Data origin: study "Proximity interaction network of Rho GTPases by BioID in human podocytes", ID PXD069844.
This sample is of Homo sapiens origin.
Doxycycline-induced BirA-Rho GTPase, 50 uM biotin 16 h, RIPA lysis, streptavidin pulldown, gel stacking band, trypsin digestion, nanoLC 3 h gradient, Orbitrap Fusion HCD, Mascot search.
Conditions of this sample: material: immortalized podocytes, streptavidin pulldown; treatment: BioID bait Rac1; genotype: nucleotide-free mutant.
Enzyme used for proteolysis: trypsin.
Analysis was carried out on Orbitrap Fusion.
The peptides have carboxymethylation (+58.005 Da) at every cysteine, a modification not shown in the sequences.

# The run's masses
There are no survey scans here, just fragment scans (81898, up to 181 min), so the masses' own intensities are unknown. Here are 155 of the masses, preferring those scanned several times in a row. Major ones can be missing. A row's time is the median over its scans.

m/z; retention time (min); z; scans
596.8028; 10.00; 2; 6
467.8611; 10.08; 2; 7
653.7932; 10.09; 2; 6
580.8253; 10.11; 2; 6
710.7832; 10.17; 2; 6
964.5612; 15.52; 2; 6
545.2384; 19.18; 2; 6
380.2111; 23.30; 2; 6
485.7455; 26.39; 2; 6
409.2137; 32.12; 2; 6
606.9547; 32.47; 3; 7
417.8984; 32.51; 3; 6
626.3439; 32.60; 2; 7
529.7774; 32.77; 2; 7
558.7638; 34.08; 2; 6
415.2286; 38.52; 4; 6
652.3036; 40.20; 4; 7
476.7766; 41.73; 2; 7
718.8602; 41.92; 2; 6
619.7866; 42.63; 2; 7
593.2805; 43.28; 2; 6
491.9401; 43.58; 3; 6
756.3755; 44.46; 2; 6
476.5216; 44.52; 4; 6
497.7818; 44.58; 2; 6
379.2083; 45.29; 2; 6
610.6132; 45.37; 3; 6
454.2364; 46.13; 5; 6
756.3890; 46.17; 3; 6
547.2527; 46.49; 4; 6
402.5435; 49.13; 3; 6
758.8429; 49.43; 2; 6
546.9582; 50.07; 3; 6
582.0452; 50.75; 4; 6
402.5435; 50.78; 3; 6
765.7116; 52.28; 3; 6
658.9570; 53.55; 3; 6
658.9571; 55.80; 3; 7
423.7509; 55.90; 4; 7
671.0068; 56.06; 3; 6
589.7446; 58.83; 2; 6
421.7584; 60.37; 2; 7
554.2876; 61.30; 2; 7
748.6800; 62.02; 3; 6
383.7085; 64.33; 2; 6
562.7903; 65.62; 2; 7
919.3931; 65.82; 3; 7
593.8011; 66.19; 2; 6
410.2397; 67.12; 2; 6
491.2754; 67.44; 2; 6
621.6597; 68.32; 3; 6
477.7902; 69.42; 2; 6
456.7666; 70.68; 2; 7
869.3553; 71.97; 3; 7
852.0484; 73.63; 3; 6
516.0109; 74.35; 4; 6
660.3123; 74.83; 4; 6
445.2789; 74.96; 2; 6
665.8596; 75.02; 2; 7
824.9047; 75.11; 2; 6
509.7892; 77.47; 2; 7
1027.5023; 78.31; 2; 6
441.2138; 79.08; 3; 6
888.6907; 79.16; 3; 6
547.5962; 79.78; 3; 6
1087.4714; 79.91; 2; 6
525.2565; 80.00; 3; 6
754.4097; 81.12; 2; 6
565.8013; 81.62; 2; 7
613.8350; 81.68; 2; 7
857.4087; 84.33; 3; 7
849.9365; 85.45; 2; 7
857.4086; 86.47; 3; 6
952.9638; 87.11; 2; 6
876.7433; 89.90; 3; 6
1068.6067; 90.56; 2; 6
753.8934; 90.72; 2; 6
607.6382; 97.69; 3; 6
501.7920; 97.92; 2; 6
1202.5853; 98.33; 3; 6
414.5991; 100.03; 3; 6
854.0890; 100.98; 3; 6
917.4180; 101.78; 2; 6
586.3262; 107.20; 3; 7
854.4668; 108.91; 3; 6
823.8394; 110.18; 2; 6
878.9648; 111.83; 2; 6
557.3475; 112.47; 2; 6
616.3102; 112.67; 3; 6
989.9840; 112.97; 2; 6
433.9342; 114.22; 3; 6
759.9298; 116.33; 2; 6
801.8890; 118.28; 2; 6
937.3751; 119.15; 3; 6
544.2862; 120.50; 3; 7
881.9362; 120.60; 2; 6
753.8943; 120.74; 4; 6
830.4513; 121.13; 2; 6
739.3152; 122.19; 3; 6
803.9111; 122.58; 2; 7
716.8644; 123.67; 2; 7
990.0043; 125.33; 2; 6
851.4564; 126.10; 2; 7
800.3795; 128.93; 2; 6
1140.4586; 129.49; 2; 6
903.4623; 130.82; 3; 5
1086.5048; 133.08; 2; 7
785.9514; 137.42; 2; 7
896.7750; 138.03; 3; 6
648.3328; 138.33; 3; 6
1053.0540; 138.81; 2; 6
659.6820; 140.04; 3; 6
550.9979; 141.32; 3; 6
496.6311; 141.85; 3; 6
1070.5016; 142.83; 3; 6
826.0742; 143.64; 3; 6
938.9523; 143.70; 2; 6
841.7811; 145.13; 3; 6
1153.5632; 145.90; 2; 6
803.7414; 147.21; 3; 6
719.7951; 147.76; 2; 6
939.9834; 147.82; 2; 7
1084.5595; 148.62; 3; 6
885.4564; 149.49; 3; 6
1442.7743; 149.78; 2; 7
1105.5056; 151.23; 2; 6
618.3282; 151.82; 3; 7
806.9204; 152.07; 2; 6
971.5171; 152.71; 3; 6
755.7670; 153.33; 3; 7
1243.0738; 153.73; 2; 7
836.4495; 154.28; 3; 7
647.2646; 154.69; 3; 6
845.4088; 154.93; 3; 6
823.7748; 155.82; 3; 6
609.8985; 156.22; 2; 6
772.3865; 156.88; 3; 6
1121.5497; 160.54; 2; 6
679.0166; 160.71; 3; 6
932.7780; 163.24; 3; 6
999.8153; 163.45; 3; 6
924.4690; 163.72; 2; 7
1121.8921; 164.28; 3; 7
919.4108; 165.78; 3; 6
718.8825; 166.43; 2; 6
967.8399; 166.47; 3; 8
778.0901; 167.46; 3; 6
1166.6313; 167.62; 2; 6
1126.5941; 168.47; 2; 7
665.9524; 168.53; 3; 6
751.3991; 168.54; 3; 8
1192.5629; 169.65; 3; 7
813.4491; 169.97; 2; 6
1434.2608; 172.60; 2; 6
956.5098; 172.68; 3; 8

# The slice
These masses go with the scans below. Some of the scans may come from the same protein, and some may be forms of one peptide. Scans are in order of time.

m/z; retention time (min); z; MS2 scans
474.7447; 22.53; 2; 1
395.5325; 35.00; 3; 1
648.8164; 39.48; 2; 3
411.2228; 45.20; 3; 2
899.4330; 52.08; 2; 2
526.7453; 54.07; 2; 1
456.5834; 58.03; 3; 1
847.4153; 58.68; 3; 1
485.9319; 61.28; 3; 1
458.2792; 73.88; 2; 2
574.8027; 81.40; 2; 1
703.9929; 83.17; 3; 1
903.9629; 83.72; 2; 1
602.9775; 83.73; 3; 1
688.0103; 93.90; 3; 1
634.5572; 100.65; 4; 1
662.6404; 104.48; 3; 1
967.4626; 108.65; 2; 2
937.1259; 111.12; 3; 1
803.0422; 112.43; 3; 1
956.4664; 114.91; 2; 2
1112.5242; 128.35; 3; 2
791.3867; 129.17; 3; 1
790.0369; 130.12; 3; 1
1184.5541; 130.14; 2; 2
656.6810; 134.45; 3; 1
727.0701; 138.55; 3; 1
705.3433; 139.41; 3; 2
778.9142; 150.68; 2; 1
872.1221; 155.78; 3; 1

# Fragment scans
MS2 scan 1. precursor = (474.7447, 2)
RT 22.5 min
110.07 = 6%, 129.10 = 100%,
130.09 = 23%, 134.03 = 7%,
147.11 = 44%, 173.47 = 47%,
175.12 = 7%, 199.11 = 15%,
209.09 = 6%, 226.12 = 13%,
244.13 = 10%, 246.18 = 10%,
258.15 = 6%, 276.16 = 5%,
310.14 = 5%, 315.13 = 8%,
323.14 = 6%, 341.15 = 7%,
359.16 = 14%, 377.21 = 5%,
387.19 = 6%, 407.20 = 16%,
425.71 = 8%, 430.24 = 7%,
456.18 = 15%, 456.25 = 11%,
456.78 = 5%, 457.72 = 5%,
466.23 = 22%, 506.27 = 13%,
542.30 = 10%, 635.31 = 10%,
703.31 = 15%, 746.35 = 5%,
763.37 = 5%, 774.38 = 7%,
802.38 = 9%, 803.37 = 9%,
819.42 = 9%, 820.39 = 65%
Putative IDs:
#1 KGQEVCVK | 0.99
Protein: Eukaryotic translation initiation factor 5B (EIF5B, O60841)
Fragment matches: 129.10 (y1-H2O), 820.39 (y7), 147.11 (y1), 130.09 (y1-NH3), 466.23 (precursor-NH3++), 407.20 (y3), 703.31 (b6), 506.27 (y4), 635.31 (y5), 246.18 (y2), 542.30 (b5), 803.37 (y7-NH3), 802.38 (b7), 315.13 (internal-GQE), 763.37 (y6), 746.35 (y6-NH3)

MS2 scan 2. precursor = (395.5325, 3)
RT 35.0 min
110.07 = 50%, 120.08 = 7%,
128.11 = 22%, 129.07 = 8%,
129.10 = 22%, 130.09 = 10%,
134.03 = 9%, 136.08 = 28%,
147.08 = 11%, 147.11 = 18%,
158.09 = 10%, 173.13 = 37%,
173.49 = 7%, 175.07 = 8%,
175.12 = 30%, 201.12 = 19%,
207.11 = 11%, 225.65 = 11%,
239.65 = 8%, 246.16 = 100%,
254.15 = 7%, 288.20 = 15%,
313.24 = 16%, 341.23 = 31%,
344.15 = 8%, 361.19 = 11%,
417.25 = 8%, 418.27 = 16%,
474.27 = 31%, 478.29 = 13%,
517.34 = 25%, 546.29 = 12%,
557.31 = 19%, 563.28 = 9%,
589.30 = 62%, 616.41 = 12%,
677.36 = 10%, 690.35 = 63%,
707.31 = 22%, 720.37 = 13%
Putative IDs:
#1 RLAHCEELR | 0.99
Protein: Eukaryotic translation initiation factor 5B (EIF5B, O60841)
Fragment matches: 110.07 (Imm-H), 341.23 (b3), 175.12 (y1), 707.31 (y5), 313.24 (a3), 288.20 (y2), 478.29 (b4), 546.29 (y4), 158.09 (y1-NH3), 417.25 (y3), 239.65 (b4++)

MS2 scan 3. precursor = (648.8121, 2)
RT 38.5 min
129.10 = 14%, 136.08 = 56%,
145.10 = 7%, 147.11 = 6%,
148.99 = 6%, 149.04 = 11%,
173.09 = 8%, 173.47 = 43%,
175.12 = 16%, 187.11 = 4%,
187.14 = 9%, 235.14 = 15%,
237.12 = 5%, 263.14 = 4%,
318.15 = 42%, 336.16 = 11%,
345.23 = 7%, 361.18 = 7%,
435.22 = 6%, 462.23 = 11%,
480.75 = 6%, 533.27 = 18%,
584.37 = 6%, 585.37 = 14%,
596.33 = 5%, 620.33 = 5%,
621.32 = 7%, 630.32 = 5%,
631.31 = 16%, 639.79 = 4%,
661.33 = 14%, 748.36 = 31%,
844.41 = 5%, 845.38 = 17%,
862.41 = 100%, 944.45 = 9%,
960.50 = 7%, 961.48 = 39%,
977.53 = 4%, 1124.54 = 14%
Putative IDs:
#1 ATYVNSQATGER | 0.99
Protein: Probable JmjC domain-containing histone demethylation protein 2C (JMJD1C, Q15652)
Fragment matches: 862.41 (y8), 136.08 (Imm-Y), 318.15 (b3-H2O), 961.48 (y9), 748.36 (y7), 533.27 (y5), 845.38 (y8-NH3), 175.12 (y1), 235.14 (internal-YV-CO), 1124.54 (y10), 661.33 (y6), 336.16 (b3), 462.23 (y4), 944.45 (y9-NH3), 173.09 (b2), 361.18 (y3), 145.10 (a2), 435.22 (b4), 263.14 (internal-YV)

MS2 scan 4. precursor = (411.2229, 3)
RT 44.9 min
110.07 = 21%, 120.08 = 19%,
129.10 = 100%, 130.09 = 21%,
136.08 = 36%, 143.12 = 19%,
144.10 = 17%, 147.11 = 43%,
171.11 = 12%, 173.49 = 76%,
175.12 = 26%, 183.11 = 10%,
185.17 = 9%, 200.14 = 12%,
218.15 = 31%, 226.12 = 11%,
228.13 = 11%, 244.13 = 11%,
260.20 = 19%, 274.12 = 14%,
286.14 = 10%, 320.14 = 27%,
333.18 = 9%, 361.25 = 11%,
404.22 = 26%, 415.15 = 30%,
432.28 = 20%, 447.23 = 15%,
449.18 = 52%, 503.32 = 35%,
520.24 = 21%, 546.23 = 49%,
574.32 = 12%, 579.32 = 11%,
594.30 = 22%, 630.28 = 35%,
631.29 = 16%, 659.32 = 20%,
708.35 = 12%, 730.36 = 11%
Putative IDs:
#1 KSPDSDVAATLK | 0.99
Protein: Eukaryotic translation initiation factor 5B (EIF5B, O60841)
Fragment matches: 129.10 (y1-H2O), 147.11 (y1), 503.32 (y5), 630.28 (b6), 130.09 (y1-NH3), 432.28 (y4), 260.20 (y2), 361.25 (y3)

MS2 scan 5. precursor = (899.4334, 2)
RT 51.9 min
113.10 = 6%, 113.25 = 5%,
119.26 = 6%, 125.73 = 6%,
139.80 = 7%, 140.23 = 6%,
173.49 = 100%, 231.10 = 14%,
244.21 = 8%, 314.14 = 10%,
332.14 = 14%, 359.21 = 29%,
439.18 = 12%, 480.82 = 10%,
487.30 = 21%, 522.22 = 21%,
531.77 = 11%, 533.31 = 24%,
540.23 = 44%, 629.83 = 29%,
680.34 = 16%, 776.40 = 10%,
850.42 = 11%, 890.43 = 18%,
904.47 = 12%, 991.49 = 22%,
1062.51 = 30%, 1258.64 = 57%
Putative IDs:
#1 [Gln->pyro-Glu]-QPTETPVASQSSDKPSR | 0.90
Protein: Cell division cycle-associated protein 3 (CDCA3, Q99618)
Fragment matches: 1258.64 (y12), 540.23 (b5), 1062.51 (y10), 359.21 (y3), 629.83 (y12++), 991.49 (y9), 487.30 (y4), 522.22 (b5-H2O), 890.43 (precursor-H2O++), 680.34 (y13++), 332.14 (internal-TET), 231.10 (internal-TE), 439.18 (b4), 531.77 (y10++), 776.40 (y7), 314.14 (internal-TET-H2O)

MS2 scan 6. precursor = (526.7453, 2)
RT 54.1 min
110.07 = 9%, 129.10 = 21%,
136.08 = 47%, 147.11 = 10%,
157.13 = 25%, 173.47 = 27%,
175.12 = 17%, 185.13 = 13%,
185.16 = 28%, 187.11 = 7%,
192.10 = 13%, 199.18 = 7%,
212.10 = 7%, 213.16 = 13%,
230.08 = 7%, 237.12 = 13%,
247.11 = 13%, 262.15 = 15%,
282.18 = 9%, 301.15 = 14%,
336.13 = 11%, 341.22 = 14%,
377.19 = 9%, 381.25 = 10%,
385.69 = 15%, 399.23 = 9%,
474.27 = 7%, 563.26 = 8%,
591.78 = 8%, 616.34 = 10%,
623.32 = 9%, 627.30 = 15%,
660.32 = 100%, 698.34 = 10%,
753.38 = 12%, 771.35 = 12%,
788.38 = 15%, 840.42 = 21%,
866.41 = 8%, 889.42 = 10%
Putative IDs:
#1 YTQPNICR | 0.99
Protein: DNA replication licensing factor MCM6 (MCM6, Q14566)
Fragment matches: 660.32 (y5), 136.08 (Imm-Y), 175.12 (y1), 788.38 (y6), 237.12 (a2), 247.11 (b2-H2O), 771.35 (y6-NH3), 336.13 (y2), 889.42 (y7), 563.26 (y4)

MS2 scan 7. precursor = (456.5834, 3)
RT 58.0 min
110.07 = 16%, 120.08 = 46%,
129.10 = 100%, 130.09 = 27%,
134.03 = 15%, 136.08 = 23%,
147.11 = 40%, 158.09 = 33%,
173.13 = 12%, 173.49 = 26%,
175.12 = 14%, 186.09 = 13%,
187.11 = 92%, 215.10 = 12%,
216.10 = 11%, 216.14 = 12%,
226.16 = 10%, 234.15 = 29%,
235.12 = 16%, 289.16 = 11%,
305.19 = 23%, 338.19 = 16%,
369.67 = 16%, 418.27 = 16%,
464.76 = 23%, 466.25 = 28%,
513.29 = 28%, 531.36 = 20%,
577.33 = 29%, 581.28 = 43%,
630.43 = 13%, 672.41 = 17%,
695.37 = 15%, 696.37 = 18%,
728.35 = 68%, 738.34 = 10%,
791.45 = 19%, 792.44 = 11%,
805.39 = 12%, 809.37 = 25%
Putative IDs:
#1 DVKPHCVLLASK | 0.99
Protein: Peripheral plasma membrane protein CASK (CASK, O14936)
Fragment matches: 129.10 (y1-H2O), 187.11 (a2), 147.11 (y1), 234.15 (y2), 577.33 (y10++), 513.29 (y9++), 130.09 (y1-NH3), 305.19 (y3), 464.76 (y8++), 531.36 (y5), 791.45 (y7), 418.27 (y4), 369.67 (b6++), 110.07 (Imm-H), 630.43 (y6), 215.10 (b2), 216.14 (y2-H2O), 289.16 (b5++), 738.34 (b6)

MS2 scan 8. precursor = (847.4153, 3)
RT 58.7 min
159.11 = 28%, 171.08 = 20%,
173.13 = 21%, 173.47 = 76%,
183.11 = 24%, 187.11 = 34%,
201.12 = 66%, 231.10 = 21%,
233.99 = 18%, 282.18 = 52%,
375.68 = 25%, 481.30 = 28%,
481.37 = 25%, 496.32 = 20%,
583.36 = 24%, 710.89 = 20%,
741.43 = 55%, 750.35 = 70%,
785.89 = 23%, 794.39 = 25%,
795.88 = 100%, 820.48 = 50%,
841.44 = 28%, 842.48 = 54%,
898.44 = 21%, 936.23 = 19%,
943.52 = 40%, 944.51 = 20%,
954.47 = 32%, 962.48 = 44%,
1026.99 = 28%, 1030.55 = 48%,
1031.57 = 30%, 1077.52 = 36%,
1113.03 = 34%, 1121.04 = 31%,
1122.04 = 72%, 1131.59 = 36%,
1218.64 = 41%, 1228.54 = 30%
Putative IDs:
#1 ISVSTEGANTSSSTSTSTTGTSHLVK | 0.99
Protein: Pro-neuregulin-1, membrane-bound isoform (NRG1, Q02297)
Fragment matches: 201.12 (b2), 741.43 (y7), 842.48 (y8), 282.18 (b3-H2O), 1030.55 (y10), 962.48 (y20++), 1218.64 (y12), 943.52 (y9), 1131.59 (y11), 1077.52 (y22++), 187.11 (internal-SV), 1121.04 (y23++), 159.11 (internal-SV-CO), 1026.99 (y21++), 183.11 (b2-H2O), 583.36 (y5), 231.10 (internal-TE), 173.13 (a2), 898.44 (y18++), 496.32 (y4)

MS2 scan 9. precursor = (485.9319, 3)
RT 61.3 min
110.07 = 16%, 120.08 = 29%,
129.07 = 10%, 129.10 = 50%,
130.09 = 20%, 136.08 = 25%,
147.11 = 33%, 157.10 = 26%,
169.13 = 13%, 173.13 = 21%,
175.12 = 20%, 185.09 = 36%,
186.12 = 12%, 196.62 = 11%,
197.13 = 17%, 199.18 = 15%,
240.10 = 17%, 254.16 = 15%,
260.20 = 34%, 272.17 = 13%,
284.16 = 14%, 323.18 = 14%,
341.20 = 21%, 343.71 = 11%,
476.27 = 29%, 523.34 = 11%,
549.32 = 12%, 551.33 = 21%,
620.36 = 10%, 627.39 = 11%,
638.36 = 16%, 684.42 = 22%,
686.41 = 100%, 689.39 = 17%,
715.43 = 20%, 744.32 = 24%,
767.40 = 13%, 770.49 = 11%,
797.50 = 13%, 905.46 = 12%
Putative IDs:
#1 RPSPLSENVSELK | 0.99
Protein: Cell division cycle-associated protein 3 (CDCA3, Q99618)
Fragment matches: 129.10 (y1-H2O), 260.20 (y2), 147.11 (y1), 476.27 (y4), 551.33 (b5), 341.20 (b3), 130.09 (y1-NH3), 689.39 (y6), 638.36 (b6), 254.16 (b2), 323.18 (b3-H2O), 767.40 (b7), 905.46 (y8), 523.34 (a5), 620.36 (b6-H2O)

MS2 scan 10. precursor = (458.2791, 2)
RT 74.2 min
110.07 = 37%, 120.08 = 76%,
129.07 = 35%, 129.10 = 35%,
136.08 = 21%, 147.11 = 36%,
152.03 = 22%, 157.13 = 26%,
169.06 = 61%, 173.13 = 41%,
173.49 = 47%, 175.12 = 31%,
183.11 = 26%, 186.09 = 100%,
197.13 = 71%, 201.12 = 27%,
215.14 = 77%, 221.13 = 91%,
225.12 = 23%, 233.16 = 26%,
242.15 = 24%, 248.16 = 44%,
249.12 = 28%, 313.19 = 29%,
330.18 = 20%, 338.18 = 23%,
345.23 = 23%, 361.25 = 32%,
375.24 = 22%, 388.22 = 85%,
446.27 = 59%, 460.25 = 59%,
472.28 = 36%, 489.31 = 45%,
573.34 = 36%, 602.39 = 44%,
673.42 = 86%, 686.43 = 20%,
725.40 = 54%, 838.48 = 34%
Putative IDs:
#1 ELALQITK | 0.98
Protein: Probable ATP-dependent RNA helicase DDX46 (DDX46, Q7L014)
Fragment matches: 673.42 (y6), 215.14 (a2), 489.31 (y4), 248.16 (y2), 602.39 (y5), 147.11 (y1), 472.28 (y4-NH3), 129.10 (y1-H2O), 361.25 (y3), 313.19 (internal-ALQ), 225.12 (b2-H2O)

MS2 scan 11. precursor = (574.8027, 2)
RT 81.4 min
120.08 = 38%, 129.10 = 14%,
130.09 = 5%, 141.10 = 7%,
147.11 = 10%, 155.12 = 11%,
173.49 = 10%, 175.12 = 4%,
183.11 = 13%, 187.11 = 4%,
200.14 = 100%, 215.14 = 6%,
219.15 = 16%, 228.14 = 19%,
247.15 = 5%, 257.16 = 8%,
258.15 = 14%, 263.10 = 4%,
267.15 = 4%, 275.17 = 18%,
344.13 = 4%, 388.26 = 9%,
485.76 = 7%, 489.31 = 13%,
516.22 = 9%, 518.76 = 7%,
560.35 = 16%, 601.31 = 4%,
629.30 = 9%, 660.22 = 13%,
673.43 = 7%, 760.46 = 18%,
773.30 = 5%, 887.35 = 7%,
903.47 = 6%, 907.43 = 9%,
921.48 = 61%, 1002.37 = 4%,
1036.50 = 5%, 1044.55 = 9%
Putative IDs:
#1 NICSLATIQK | 0.99
Protein: WD repeat domain phosphoinositide-interacting protein 2 (WIPI2, Q9Y4P8)
Fragment matches: 200.14 (a2), 921.48 (y8), 228.14 (b2), 760.46 (y7), 275.17 (y2), 560.35 (y5), 258.15 (y2-NH3), 129.10 (y1-H2O), 489.31 (y4), 147.11 (y1), 388.26 (y3), 257.16 (y2-H2O), 673.43 (y6), 215.14 (internal-TI), 903.47 (y8-H2O), 130.09 (y1-NH3)

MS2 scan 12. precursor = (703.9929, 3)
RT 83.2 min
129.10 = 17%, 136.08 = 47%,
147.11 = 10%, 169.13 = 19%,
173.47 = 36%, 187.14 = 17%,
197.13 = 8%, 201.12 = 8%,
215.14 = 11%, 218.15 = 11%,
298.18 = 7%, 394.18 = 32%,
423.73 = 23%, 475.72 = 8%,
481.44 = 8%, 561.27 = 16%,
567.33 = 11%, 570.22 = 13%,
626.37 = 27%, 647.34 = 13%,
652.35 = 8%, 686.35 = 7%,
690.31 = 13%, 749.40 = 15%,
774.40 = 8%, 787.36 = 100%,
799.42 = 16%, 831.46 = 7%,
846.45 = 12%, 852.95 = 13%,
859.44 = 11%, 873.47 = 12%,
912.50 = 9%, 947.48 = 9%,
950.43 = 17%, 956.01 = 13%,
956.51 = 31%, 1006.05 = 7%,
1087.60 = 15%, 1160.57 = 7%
Putative IDs:
#1 AKEVLEEISCYPENNDAK | 0.90
Protein: Peripheral plasma membrane protein CASK (CASK, O14936)
Fragment matches: 787.36 (y7), 136.08 (Imm-Y), 394.18 (y7++), 129.10 (y1-H2O), 950.43 (y8), 561.27 (y5), 799.42 (b7), 690.31 (y6), 218.15 (y2), 147.11 (y1), 912.50 (b8), 475.72 (y8++), 201.12 (y2-NH3), 1160.57 (b10)

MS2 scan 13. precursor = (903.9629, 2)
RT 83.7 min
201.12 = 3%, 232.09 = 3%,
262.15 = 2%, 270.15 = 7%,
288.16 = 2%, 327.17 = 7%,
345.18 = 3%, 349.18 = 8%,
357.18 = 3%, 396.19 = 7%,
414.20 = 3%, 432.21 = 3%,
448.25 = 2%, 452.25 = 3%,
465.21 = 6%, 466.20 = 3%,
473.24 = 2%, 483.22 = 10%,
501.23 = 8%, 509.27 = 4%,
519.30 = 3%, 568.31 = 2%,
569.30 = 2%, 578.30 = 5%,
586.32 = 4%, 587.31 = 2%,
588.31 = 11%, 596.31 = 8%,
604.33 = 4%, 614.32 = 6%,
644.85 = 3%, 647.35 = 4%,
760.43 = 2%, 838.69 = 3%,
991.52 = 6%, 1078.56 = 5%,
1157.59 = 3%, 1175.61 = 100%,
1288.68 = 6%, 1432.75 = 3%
Putative IDs:
#1 SSISGSLPSSGSLQAVSSR | 0.99
Protein: Rab11 family-interacting protein 5 (RAB11FIP5, Q9BXF6)
Fragment matches: 1175.61 (y12), 588.31 (y12++), 501.23 (b6-H2O), 349.18 (y3), 270.15 (b3-H2O), 991.52 (y10), 614.32 (b7-H2O), 1288.68 (y13), 1078.56 (y11), 647.35 (y6), 1157.59 (y12-H2O), 644.85 (y13++), 1432.75 (y15), 345.18 (internal-SISG), 432.21 (b5), 414.20 (b5-H2O), 357.18 (b4-H2O), 232.09 (internal-SGS), 519.30 (y5), 201.12 (internal-SI), 288.16 (b3), 448.25 (y4), 760.43 (y7), 262.15 (y2)

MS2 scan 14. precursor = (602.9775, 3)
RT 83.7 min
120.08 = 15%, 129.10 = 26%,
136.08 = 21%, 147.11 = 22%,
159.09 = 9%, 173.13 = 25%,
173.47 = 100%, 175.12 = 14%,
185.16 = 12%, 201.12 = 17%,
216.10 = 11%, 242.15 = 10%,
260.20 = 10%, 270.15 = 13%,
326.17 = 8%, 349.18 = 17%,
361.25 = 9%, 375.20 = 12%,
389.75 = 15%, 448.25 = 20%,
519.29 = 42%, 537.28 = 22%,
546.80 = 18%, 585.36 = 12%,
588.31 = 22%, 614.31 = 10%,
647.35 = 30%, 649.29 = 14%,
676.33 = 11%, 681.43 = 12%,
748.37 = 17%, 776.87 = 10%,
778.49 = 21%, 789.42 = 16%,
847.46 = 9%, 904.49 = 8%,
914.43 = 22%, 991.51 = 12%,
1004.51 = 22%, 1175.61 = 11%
Same neutral mass as scan 13, in a different charge state and at about the same time. Shared peaks include scan 13's y3, y4, y5, y6, y10, y12 and y12++.
Putative IDs:
#1 SSISGSLPSSGSLQAVSSR | 0.99
Protein: Rab11 family-interacting protein 5 (RAB11FIP5, Q9BXF6)
Fragment matches: 519.29 (y5), 647.35 (y6), 588.31 (y12++), 448.25 (y4), 349.18 (y3), 175.12 (y1), 270.15 (b3-H2O), 991.51 (y10), 1175.61 (y12), 614.31 (b7-H2O), 847.46 (y8), 904.49 (y9)

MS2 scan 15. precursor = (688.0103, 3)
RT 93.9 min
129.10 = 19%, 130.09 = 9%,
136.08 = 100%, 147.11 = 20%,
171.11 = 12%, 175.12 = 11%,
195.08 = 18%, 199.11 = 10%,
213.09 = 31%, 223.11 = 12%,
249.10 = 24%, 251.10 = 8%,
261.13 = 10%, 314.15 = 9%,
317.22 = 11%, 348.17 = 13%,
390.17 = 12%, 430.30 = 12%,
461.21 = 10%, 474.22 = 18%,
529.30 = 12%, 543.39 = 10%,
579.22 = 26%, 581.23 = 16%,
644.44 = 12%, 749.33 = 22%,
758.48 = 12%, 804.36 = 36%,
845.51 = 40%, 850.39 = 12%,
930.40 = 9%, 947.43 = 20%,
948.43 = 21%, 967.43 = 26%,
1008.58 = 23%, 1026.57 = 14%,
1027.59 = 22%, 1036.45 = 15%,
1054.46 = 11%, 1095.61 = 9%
Putative IDs:
#1 KGTEICNYSYSNTILAVK | 0.99
Protein: WD repeat domain phosphoinositide-interacting protein 2 (WIPI2, Q9Y4P8)
Fragment matches: 136.08 (Imm-Y), 845.51 (y8), 804.36 (b7), 967.43 (b8), 1008.58 (y9), 147.11 (y1), 129.10 (y1-H2O), 1036.45 (b9-H2O), 758.48 (y7), 430.30 (y4), 529.30 (b5), 223.11 (internal-YS-CO), 644.44 (y6), 171.11 (internal-AV), 1054.46 (b9), 317.22 (y3), 543.39 (y5), 1095.61 (y10), 130.09 (y1-NH3), 251.10 (internal-YS)

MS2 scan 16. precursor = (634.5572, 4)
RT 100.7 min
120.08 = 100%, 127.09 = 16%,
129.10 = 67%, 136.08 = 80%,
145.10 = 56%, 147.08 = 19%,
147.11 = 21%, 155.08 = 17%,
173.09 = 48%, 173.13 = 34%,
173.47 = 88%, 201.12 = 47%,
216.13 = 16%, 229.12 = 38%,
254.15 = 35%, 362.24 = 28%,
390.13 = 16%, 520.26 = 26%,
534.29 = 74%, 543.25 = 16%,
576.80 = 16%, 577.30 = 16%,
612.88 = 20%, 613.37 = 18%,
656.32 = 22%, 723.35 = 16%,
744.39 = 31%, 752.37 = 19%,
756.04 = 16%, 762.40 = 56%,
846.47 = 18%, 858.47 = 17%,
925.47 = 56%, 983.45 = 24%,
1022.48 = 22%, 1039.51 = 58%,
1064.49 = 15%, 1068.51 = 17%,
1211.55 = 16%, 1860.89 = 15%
Putative IDs:
#1 ATVECVKDQFGFINYEVGDSKK | 0.90
Protein: Cold shock domain-containing protein E1 (CSDE1, O75534)
Fragment matches: 120.08 (Imm-F), 136.08 (Imm-Y), 534.29 (y5), 129.10 (y1-H2O), 1039.51 (y9), 925.47 (y8), 762.40 (y7), 145.10 (a2), 173.09 (b2), 201.12 (internal-TV), 229.12 (internal-VE), 254.15 (b3-H2O), 173.13 (internal-TV-CO), 744.39 (y7-H2O), 362.24 (y3), 520.26 (y9++), 1022.48 (y9-NH3), 147.11 (y1), 155.08 (b2-H2O), 390.13 (internal-VEC), 577.30 (y10++ isotope), 576.80 (y10++), 216.13 (internal-SK)

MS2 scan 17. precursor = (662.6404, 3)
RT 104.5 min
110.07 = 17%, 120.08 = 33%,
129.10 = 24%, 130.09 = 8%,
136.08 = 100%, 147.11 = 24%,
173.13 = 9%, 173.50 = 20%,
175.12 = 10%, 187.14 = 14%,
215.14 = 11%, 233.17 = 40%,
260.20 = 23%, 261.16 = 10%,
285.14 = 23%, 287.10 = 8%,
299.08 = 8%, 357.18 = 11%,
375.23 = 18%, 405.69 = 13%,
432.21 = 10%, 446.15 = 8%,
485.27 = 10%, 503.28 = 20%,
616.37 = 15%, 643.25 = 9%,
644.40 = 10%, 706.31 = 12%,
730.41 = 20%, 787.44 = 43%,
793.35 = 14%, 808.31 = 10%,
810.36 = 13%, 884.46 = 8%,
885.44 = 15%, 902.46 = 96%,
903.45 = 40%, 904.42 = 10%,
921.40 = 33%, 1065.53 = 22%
Putative IDs:
#1 LFFHCSQYN[Deamidated]GNLQDLK | 0.99
Protein: Cold shock domain-containing protein E1 (CSDE1, O75534)
Fragment matches: 136.08 (Imm-Y), 902.46 (y8), 787.44 (y7), 233.17 (a2), 120.08 (Imm-F), 921.40 (b7), 147.11 (y1), 129.10 (y1-H2O), 260.20 (y2), 285.14 (internal-FH), 1065.53 (y9), 730.41 (y6), 503.28 (y4), 375.23 (y3), 110.07 (Imm-H), 616.37 (y5), 885.44 (y8-NH3), 706.31 (b5), 357.18 (internal-LQD), 485.27 (y4-H2O), 432.21 (internal-FFH), 261.16 (b2), 446.15 (internal-FHC), 287.10 (internal-N[Deamidated]GN), 130.09 (y1-NH3), 299.08 (internal-HC)

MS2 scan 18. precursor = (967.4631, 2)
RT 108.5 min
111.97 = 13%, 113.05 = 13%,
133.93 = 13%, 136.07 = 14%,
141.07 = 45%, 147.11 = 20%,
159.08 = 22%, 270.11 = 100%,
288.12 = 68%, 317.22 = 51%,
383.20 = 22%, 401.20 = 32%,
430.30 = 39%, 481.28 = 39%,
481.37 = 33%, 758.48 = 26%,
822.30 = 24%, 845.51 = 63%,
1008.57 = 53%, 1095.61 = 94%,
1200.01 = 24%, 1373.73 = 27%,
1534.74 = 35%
Against scan 15, this peptide measures about 128.10 Da lighter. Recurring here: scan 15's y1, y3, y4, y7, y8, y9 and y10. Shifted by that mass: scan 15's b5 to 401.20 (b4 here).
Putative IDs:
#1 GTEICNYSYSNTILAVK | 0.99
Protein: WD repeat domain phosphoinositide-interacting protein 2 (WIPI2, Q9Y4P8)
Fragment matches: 270.11 (b3-H2O), 1095.61 (y10), 288.12 (b3), 845.51 (y8), 1008.57 (y9), 317.22 (y3), 141.07 (b2-H2O), 430.30 (y4), 401.20 (b4), 758.48 (y7), 822.30 (b7-NH3), 159.08 (b2), 383.20 (b4-H2O), 147.11 (y1), 136.07 (Imm-Y)

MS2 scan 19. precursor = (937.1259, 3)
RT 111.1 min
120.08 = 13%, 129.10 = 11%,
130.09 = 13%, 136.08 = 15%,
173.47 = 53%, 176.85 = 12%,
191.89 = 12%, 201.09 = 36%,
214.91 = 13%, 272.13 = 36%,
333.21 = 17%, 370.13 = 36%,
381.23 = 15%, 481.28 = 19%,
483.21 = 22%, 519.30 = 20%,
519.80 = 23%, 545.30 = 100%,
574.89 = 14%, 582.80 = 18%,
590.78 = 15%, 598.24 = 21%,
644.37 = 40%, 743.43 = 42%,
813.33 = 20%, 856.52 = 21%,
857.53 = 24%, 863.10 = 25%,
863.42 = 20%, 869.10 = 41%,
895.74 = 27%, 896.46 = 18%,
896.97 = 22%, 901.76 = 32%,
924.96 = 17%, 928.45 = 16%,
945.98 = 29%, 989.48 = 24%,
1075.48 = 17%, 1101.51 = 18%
Putative IDs:
#1 AEAVESAQAGDKCDFTGTLIVVPDVSK with an M+1 precursor | 0.90
Protein: DNA replication licensing factor MCM6 (MCM6, Q14566)
Fragment matches: 545.30 (y5), 743.43 (y7), 644.37 (y6), 272.13 (b3), 201.09 (b2), 857.53 (y8 isotope), 856.52 (y8), 333.21 (y3), 130.09 (y1-NH3), 120.08 (Imm-F), 129.10 (y1-H2O)

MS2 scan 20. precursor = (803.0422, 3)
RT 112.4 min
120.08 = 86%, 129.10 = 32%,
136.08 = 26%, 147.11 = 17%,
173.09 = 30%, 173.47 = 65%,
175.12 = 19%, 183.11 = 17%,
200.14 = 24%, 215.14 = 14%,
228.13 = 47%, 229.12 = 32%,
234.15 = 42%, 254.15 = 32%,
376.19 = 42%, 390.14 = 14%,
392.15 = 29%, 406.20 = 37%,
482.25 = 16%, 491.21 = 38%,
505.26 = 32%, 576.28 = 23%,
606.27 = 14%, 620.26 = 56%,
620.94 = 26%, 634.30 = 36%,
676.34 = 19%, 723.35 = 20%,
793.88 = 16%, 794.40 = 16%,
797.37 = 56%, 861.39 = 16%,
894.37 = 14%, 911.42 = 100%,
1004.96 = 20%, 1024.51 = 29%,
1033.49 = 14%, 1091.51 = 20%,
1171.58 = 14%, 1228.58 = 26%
Relative to scan 16, the neutral mass is about 128.09 Da lighter. Shared peaks include that scan's b2 and y1. Moved by the same mass: scan 16's y3 to 234.15 (y2 here), y5 to 406.20 (y4 here), y7 to 634.30 (y6 here), y8 to 797.37 (y7 here), y9 to 911.42 (y8 here).
Putative IDs:
#1 ATVECVKDQFGFINYEVGDSK | 0.99
Protein: Cold shock domain-containing protein E1 (CSDE1, O75534)
Fragment matches: 911.42 (y8), 120.08 (Imm-F), 797.37 (y7), 228.13 (internal-IN), 234.15 (y2), 406.20 (y4), 634.30 (y6), 129.10 (y1-H2O), 254.15 (b3-H2O), 229.12 (internal-VE), 505.26 (y5), 173.09 (b2), 1024.51 (y9), 136.08 (Imm-Y), 1228.58 (y11), 200.14 (internal-IN-CO), 147.11 (y1), 390.14 (internal-VEC), 606.27 (y11-NH3++), 1171.58 (y10), 894.37 (y8-NH3)

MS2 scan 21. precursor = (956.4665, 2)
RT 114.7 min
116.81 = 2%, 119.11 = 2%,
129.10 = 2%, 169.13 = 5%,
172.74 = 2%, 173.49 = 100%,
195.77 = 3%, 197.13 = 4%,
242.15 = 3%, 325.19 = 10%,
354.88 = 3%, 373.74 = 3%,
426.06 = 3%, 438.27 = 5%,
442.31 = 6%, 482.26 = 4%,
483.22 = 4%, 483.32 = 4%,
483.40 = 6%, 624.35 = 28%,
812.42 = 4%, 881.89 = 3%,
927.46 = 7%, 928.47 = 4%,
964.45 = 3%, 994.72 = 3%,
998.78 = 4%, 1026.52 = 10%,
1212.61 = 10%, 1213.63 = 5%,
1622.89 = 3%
Putative IDs:
#1 TCPVQLWVDSTPPPGTR | 0.90
Protein: Cellular tumor antigen p53 (TP53, P04637)
Fragment matches: 624.35 (y6), 1212.61 (y11), 325.19 (internal-PVQ), 1026.52 (y10), 927.46 (y9), 438.27 (internal-PVQL), 812.42 (y8)

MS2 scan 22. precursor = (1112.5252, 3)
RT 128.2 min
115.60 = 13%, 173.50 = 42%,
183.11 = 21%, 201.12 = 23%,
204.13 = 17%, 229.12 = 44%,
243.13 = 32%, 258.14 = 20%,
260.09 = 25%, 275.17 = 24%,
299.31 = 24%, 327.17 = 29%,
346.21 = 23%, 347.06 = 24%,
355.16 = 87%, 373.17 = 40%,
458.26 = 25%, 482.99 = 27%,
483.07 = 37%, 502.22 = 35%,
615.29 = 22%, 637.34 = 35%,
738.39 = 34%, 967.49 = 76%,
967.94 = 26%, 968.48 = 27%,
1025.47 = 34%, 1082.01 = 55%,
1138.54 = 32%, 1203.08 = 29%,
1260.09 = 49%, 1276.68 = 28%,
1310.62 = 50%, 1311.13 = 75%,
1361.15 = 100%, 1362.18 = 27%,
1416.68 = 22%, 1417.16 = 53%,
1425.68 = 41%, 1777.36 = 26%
Putative IDs:
#1 LDGSLETTNEILDSASHDCPLVTQTYGAAAGK | 0.99
Protein: WD repeat domain phosphoinositide-interacting protein 2 (WIPI2, Q9Y4P8)
Fragment matches: 1361.15 (y26++), 355.16 (b4-H2O), 967.49 (y10), 1082.01 (y21++), 1417.16 (y27-NH3++), 1310.62 (y25++), 1260.09 (y24++), 229.12 (b2), 1425.68 (y27++), 373.17 (b4), 637.34 (y7), 1025.47 (y20++), 738.39 (y8), 1138.54 (y22++), 243.13 (internal-LE), 1203.08 (y23++), 1276.68 (y13), 967.94 (y19++), 260.09 (internal-DGS), 275.17 (y3), 201.12 (a2), 346.21 (y4), 258.14 (a3), 204.13 (y2)

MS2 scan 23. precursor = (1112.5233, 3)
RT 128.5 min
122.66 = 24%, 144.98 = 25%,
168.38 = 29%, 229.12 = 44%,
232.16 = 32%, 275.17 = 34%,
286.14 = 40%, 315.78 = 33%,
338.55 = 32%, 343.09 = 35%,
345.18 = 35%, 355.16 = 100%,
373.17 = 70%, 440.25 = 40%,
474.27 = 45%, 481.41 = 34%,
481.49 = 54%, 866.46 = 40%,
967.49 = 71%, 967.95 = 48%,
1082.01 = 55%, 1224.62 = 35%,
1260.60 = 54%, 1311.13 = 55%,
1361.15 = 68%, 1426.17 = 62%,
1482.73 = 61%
The same precursor as scan 22 and at about the same time. The peaks in common include that scan's b2, b4, y3, y10, y19++, y21++ and y26++.
Putative IDs:
#1 LDGSLETTNEILDSASHDCPLVTQTYGAAAGK | 0.90
Protein: WD repeat domain phosphoinositide-interacting protein 2 (WIPI2, Q9Y4P8)
Fragment matches: 355.16 (b4-H2O), 967.49 (y10), 373.17 (b4), 1361.15 (y26++), 1082.01 (y21++), 967.95 (y19++), 474.27 (y6), 229.12 (b2), 286.14 (b3), 275.17 (y3)

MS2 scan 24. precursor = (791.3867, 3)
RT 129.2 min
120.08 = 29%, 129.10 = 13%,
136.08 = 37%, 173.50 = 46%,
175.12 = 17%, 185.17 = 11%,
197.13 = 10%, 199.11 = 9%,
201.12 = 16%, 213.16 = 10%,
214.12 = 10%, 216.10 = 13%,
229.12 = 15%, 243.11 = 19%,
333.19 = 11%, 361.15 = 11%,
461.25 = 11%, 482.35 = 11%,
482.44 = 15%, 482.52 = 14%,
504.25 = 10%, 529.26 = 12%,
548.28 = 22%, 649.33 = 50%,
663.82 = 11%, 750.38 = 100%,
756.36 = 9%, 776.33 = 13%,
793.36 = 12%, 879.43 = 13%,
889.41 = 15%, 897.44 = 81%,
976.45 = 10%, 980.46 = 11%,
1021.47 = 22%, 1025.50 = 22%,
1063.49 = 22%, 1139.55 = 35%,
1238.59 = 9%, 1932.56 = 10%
Putative IDs:
#1 NTYNQTALDIVNQFTTSQASR | 0.99
Protein: Caskin-2 (CASKIN2, Q8WXE0)
Fragment matches: 750.38 (y7), 897.44 (y8), 649.33 (y6), 136.08 (Imm-Y), 1139.55 (y10), 120.08 (Imm-F), 1025.50 (y9), 1021.47 (b9), 548.28 (y5), 243.11 (internal-NQ), 175.12 (y1), 201.12 (internal-LD-CO), 229.12 (internal-LD), 889.41 (b8-NH3), 216.10 (b2), 879.43 (y8-H2O), 776.33 (b7-NH3), 793.36 (b7), 185.17 (internal-IV-CO), 361.15 (b3-H2O), 461.25 (y4), 333.19 (y3), 214.12 (internal-VN), 504.25 (y9-H2O++), 213.16 (internal-IV)

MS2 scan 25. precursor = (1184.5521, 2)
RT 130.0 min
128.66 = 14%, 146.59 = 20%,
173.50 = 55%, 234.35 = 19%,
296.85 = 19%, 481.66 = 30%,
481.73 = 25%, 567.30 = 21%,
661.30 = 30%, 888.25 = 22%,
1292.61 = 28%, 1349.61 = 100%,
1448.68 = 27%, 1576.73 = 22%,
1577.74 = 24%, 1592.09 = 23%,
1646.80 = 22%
Putative IDs:
#1 LAYTDDLGAVGGACLEDEASALR | 0.60
Protein: WD repeat domain phosphoinositide-interacting protein 2 (WIPI2, Q9Y4P8), if the peptide is right
Fragment matches: 1349.61 (y13), 1448.68 (y14), 1577.74 (y16 isotope), 1576.73 (y16)

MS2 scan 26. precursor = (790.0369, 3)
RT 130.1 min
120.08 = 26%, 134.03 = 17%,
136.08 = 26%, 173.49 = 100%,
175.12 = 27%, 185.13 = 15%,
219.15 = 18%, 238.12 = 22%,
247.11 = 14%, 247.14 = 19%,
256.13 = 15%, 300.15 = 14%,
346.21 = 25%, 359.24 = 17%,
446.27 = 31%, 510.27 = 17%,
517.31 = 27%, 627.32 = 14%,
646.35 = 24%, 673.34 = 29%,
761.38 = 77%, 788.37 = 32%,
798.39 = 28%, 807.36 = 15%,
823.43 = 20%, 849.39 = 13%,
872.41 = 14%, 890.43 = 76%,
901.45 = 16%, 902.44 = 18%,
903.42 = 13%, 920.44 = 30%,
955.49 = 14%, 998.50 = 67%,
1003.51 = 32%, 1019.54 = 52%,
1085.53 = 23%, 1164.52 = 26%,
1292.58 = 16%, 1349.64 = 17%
Putative IDs:
#1 LAYTDDLGAVGGACLEDEASALR | 0.99
Protein: WD repeat domain phosphoinositide-interacting protein 2 (WIPI2, Q9Y4P8)
Fragment matches: 761.38 (y7), 890.43 (y8), 1003.51 (y9), 446.27 (y4), 920.44 (b9), 517.31 (y5), 175.12 (y1), 1164.52 (y10), 136.08 (Imm-Y), 646.35 (y6), 902.44 (b9-H2O), 359.24 (y3), 1292.58 (y12), 185.13 (b2), 872.41 (y8-H2O), 849.39 (b8)
Likely also present: FVVIQNEDLGPASPLDSTFYR (3+, m/z 790.06): 247.14 (b2), 346.21 (b3), 673.34 (y5), 788.37 (y6), 901.45 (y7), 998.50 (y8), 1085.53 (y9)

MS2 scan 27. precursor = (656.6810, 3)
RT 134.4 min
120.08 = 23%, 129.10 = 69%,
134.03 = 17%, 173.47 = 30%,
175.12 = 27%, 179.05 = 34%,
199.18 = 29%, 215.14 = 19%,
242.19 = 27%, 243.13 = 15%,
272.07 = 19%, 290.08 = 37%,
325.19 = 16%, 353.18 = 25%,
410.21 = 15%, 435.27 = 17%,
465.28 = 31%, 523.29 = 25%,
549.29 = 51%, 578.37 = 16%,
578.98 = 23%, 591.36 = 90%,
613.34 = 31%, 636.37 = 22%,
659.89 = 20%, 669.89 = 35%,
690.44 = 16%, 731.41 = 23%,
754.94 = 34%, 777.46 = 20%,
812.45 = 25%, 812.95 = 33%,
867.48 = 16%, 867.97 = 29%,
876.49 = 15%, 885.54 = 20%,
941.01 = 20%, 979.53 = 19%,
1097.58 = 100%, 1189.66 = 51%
Putative IDs:
#1 CQFTLKPISDSVGVFLR | 0.99
Protein: Calcium uniporter protein, mitochondrial (MCU, Q8NE86)
Fragment matches: 591.36 (y5), 1189.66 (y11), 290.08 (b2), 175.12 (y1), 120.08 (Imm-F), 777.46 (y7), 272.07 (b2-H2O), 979.53 (y9), 134.03 (a1), 435.27 (y3), 690.44 (y6)

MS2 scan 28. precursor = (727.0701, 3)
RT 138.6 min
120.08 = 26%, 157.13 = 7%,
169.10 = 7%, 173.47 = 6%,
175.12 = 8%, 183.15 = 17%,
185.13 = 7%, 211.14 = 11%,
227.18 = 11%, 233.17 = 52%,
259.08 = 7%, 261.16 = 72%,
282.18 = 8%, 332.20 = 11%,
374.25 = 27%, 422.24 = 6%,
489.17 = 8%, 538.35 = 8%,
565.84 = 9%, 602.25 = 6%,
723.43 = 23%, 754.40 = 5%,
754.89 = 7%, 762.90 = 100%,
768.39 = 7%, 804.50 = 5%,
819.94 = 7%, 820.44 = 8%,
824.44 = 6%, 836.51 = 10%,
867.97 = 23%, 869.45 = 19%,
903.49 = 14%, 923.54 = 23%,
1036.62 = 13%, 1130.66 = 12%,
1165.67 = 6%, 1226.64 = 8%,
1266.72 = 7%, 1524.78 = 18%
Putative IDs:
#1 LFLAPLPCTELSLGQHLLR | 0.99
Protein: Arf-GAP with GTPase, ANK repeat and PH domain-containing protein 1 (AGAP1, Q9UPQ3) (or a close relative)
Fragment matches: 762.90 (y13++), 261.16 (b2), 233.17 (a2), 374.25 (b3), 120.08 (Imm-F), 867.97 (y15++), 723.43 (y6), 923.54 (y8), 1524.78 (y13), 183.15 (internal-PL-CO), 903.49 (y16++), 1036.62 (y9), 332.20 (internal-FLA), 211.14 (internal-PL), 227.18 (internal-LL), 836.51 (y7), 489.17 (internal-PCTE), 538.35 (y4), 175.12 (y1), 282.18 (internal-LAP), 1266.72 (y11), 259.08 (internal-PC), 169.10 (internal-AP), 185.13 (internal-LA), 157.13 (internal-LA-CO), 1165.67 (y10), 602.25 (internal-PCTEL)

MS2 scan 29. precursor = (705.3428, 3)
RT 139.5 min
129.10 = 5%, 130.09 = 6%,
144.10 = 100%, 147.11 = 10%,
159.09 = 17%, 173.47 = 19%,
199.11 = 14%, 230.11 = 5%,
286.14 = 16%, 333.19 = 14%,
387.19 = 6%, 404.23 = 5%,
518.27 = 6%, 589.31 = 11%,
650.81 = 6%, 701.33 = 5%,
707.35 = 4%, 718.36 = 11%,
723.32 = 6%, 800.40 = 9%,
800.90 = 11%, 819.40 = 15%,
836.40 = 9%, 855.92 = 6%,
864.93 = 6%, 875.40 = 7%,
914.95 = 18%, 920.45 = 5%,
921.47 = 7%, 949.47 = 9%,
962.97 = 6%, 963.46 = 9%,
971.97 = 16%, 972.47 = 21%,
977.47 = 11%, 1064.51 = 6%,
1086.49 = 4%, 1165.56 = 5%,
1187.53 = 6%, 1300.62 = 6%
Putative IDs: unassigned

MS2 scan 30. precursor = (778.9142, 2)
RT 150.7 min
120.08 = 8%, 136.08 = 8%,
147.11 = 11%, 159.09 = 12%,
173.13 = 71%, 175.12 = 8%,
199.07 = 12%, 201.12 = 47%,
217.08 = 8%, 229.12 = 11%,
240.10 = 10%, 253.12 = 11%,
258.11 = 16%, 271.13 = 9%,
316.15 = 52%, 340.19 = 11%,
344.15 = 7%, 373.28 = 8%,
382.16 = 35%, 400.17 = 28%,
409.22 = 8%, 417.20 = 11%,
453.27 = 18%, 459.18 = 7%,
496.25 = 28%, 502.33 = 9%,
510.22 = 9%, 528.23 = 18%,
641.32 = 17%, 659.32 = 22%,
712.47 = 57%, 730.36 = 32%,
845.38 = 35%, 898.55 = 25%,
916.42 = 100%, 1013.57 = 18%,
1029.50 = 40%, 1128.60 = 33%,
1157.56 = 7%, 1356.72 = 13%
Putative IDs:
#1 SLDLDDWPVE[Methyl]LIK | 0.50
Protein: Arf-GAP with GTPase, ANK repeat and PH domain-containing protein 1 (AGAP1, Q9UPQ3), if the peptide is right
Fragment matches: 173.13 (a2), 712.47 (y6), 316.15 (b3), 201.12 (b2), 845.38 (b7), 1128.60 (y9), 898.55 (y7), 453.27 (internal-PVE[Methyl]L), 1013.57 (y8), 1356.72 (y11), 159.09 (Imm-W), 229.12 (internal-LD), 340.19 (internal-PVE[Methyl]), 147.11 (y1), 373.28 (y3), 459.18 (internal-DLDD), 344.15 (internal-DLD)

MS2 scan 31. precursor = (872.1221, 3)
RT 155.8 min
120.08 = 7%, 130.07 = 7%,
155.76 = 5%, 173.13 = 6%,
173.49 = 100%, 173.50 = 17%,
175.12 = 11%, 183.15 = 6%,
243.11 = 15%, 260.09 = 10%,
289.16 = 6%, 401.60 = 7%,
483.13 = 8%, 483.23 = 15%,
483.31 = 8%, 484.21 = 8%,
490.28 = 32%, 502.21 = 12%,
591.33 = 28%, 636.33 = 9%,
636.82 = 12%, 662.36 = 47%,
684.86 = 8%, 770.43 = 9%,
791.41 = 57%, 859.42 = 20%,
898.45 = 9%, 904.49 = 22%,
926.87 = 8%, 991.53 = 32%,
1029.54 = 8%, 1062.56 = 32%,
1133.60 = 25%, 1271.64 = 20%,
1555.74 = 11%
Putative IDs:
#1 VGEDTPFLGIQNPLAASLEATPAFR | 0.99
Protein: Pro-neuregulin-1, membrane-bound isoform (NRG1, Q02297)
Fragment matches: 791.41 (y7), 662.36 (y6), 991.53 (y9), 1062.56 (y10), 490.28 (y4), 591.33 (y5), 1133.60 (y11), 904.49 (y8), 1271.64 (b12), 859.42 (b8), 243.11 (internal-QN), 502.21 (b5), 175.12 (y1), 484.21 (b5-H2O), 1029.54 (b10), 120.08 (Imm-F)

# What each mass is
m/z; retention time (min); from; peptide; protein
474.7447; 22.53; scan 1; KGQEVCVK; EIF5B
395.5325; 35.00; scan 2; RLAHCEELR; EIF5B
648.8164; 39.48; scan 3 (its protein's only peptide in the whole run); ATYVNSQATGER; JMJD1C (rests on one peptide)
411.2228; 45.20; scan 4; KSPDSDVAATLK; EIF5B
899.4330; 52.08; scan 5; [Gln->pyro-Glu]-QPTETPVASQSSDKPSR; CDCA3
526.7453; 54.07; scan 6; YTQPNICR; MCM6
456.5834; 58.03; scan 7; DVKPHCVLLASK; CASK
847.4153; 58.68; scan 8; ISVSTEGANTSSSTSTSTTGTSHLVK; NRG1
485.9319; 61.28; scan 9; RPSPLSENVSELK; CDCA3
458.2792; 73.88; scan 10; ELALQITK; DDX46
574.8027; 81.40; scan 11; NICSLATIQK; WIPI2
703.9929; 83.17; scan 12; AKEVLEEISCYPENNDAK; CASK
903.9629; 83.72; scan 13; SSISGSLPSSGSLQAVSSR; RAB11FIP5
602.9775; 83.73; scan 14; SSISGSLPSSGSLQAVSSR; RAB11FIP5
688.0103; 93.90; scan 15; KGTEICNYSYSNTILAVK; WIPI2
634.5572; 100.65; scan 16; ATVECVKDQFGFINYEVGDSKK; CSDE1
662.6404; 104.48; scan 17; LFFHCSQYN[Deamidated]GNLQDLK; CSDE1
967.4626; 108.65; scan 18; GTEICNYSYSNTILAVK; WIPI2
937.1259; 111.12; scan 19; AEAVESAQAGDKCDFTGTLIVVPDVSK with an M+1 precursor; MCM6
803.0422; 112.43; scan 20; ATVECVKDQFGFINYEVGDSK; CSDE1
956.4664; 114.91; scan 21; TCPVQLWVDSTPPPGTR; TP53
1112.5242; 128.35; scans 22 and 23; LDGSLETTNEILDSASHDCPLVTQTYGAAAGK; WIPI2
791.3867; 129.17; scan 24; NTYNQTALDIVNQFTTSQASR; CASKIN2
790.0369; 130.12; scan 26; LAYTDDLGAVGGACLEDEASALR; WIPI2
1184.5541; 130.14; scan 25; LAYTDDLGAVGGACLEDEASALR (uncertain); WIPI2, if the peptide is right
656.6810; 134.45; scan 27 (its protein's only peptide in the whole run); CQFTLKPISDSVGVFLR; MCU (rests on one peptide)
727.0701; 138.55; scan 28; LFLAPLPCTELSLGQHLLR; AGAP1 (or a close relative)
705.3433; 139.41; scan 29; unassigned; -
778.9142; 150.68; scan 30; SLDLDDWPVE[Methyl]LIK (uncertain); AGAP1, if the peptide is right
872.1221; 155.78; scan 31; VGEDTPFLGIQNPLAASLEATPAFR; NRG1

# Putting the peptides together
- Scans 1, 2 and 4: 3 peptides of Eukaryotic translation initiation factor 5B (EIF5B, O60841). These scans cover residues 766-777, 849-857 and 1153-1160 of its 1220 residues.
- Scans 5 and 9: 2 peptides of Cell division cycle-associated protein 3 (CDCA3, Q99618). These scans cover residues 157-173 and 220-232 of its 268 residues.
- Scans 6 and 19: 2 peptides of DNA replication licensing factor MCM6 (MCM6, Q14566). These scans cover residues 174-181 and 230-256 of its 821 residues.
- Scans 7 and 12: 2 peptides of Peripheral plasma membrane protein CASK (CASK, O14936). These scans cover residues 141-152 and 409-426 of its 926 residues.
- Scans 8 and 31: 2 peptides of Pro-neuregulin-1, membrane-bound isoform (NRG1, Q02297). These scans cover residues 156-181 and 582-606 of its 640 residues.
- Scans 11, 15, 18, 22, 23 and 26: 5 peptides of WD repeat domain phosphoinositide-interacting protein 2 (WIPI2, Q9Y4P8). These scans cover residues 106-123, 332-341, 375-406 and 417-439 of its 454 residues. Scan 25 may belong here too.
- Scans 16, 17 and 20: 3 peptides of Cold shock domain-containing protein E1 (CSDE1, O75534). These scans cover residues 49-64 and 676-697 of its 798 residues.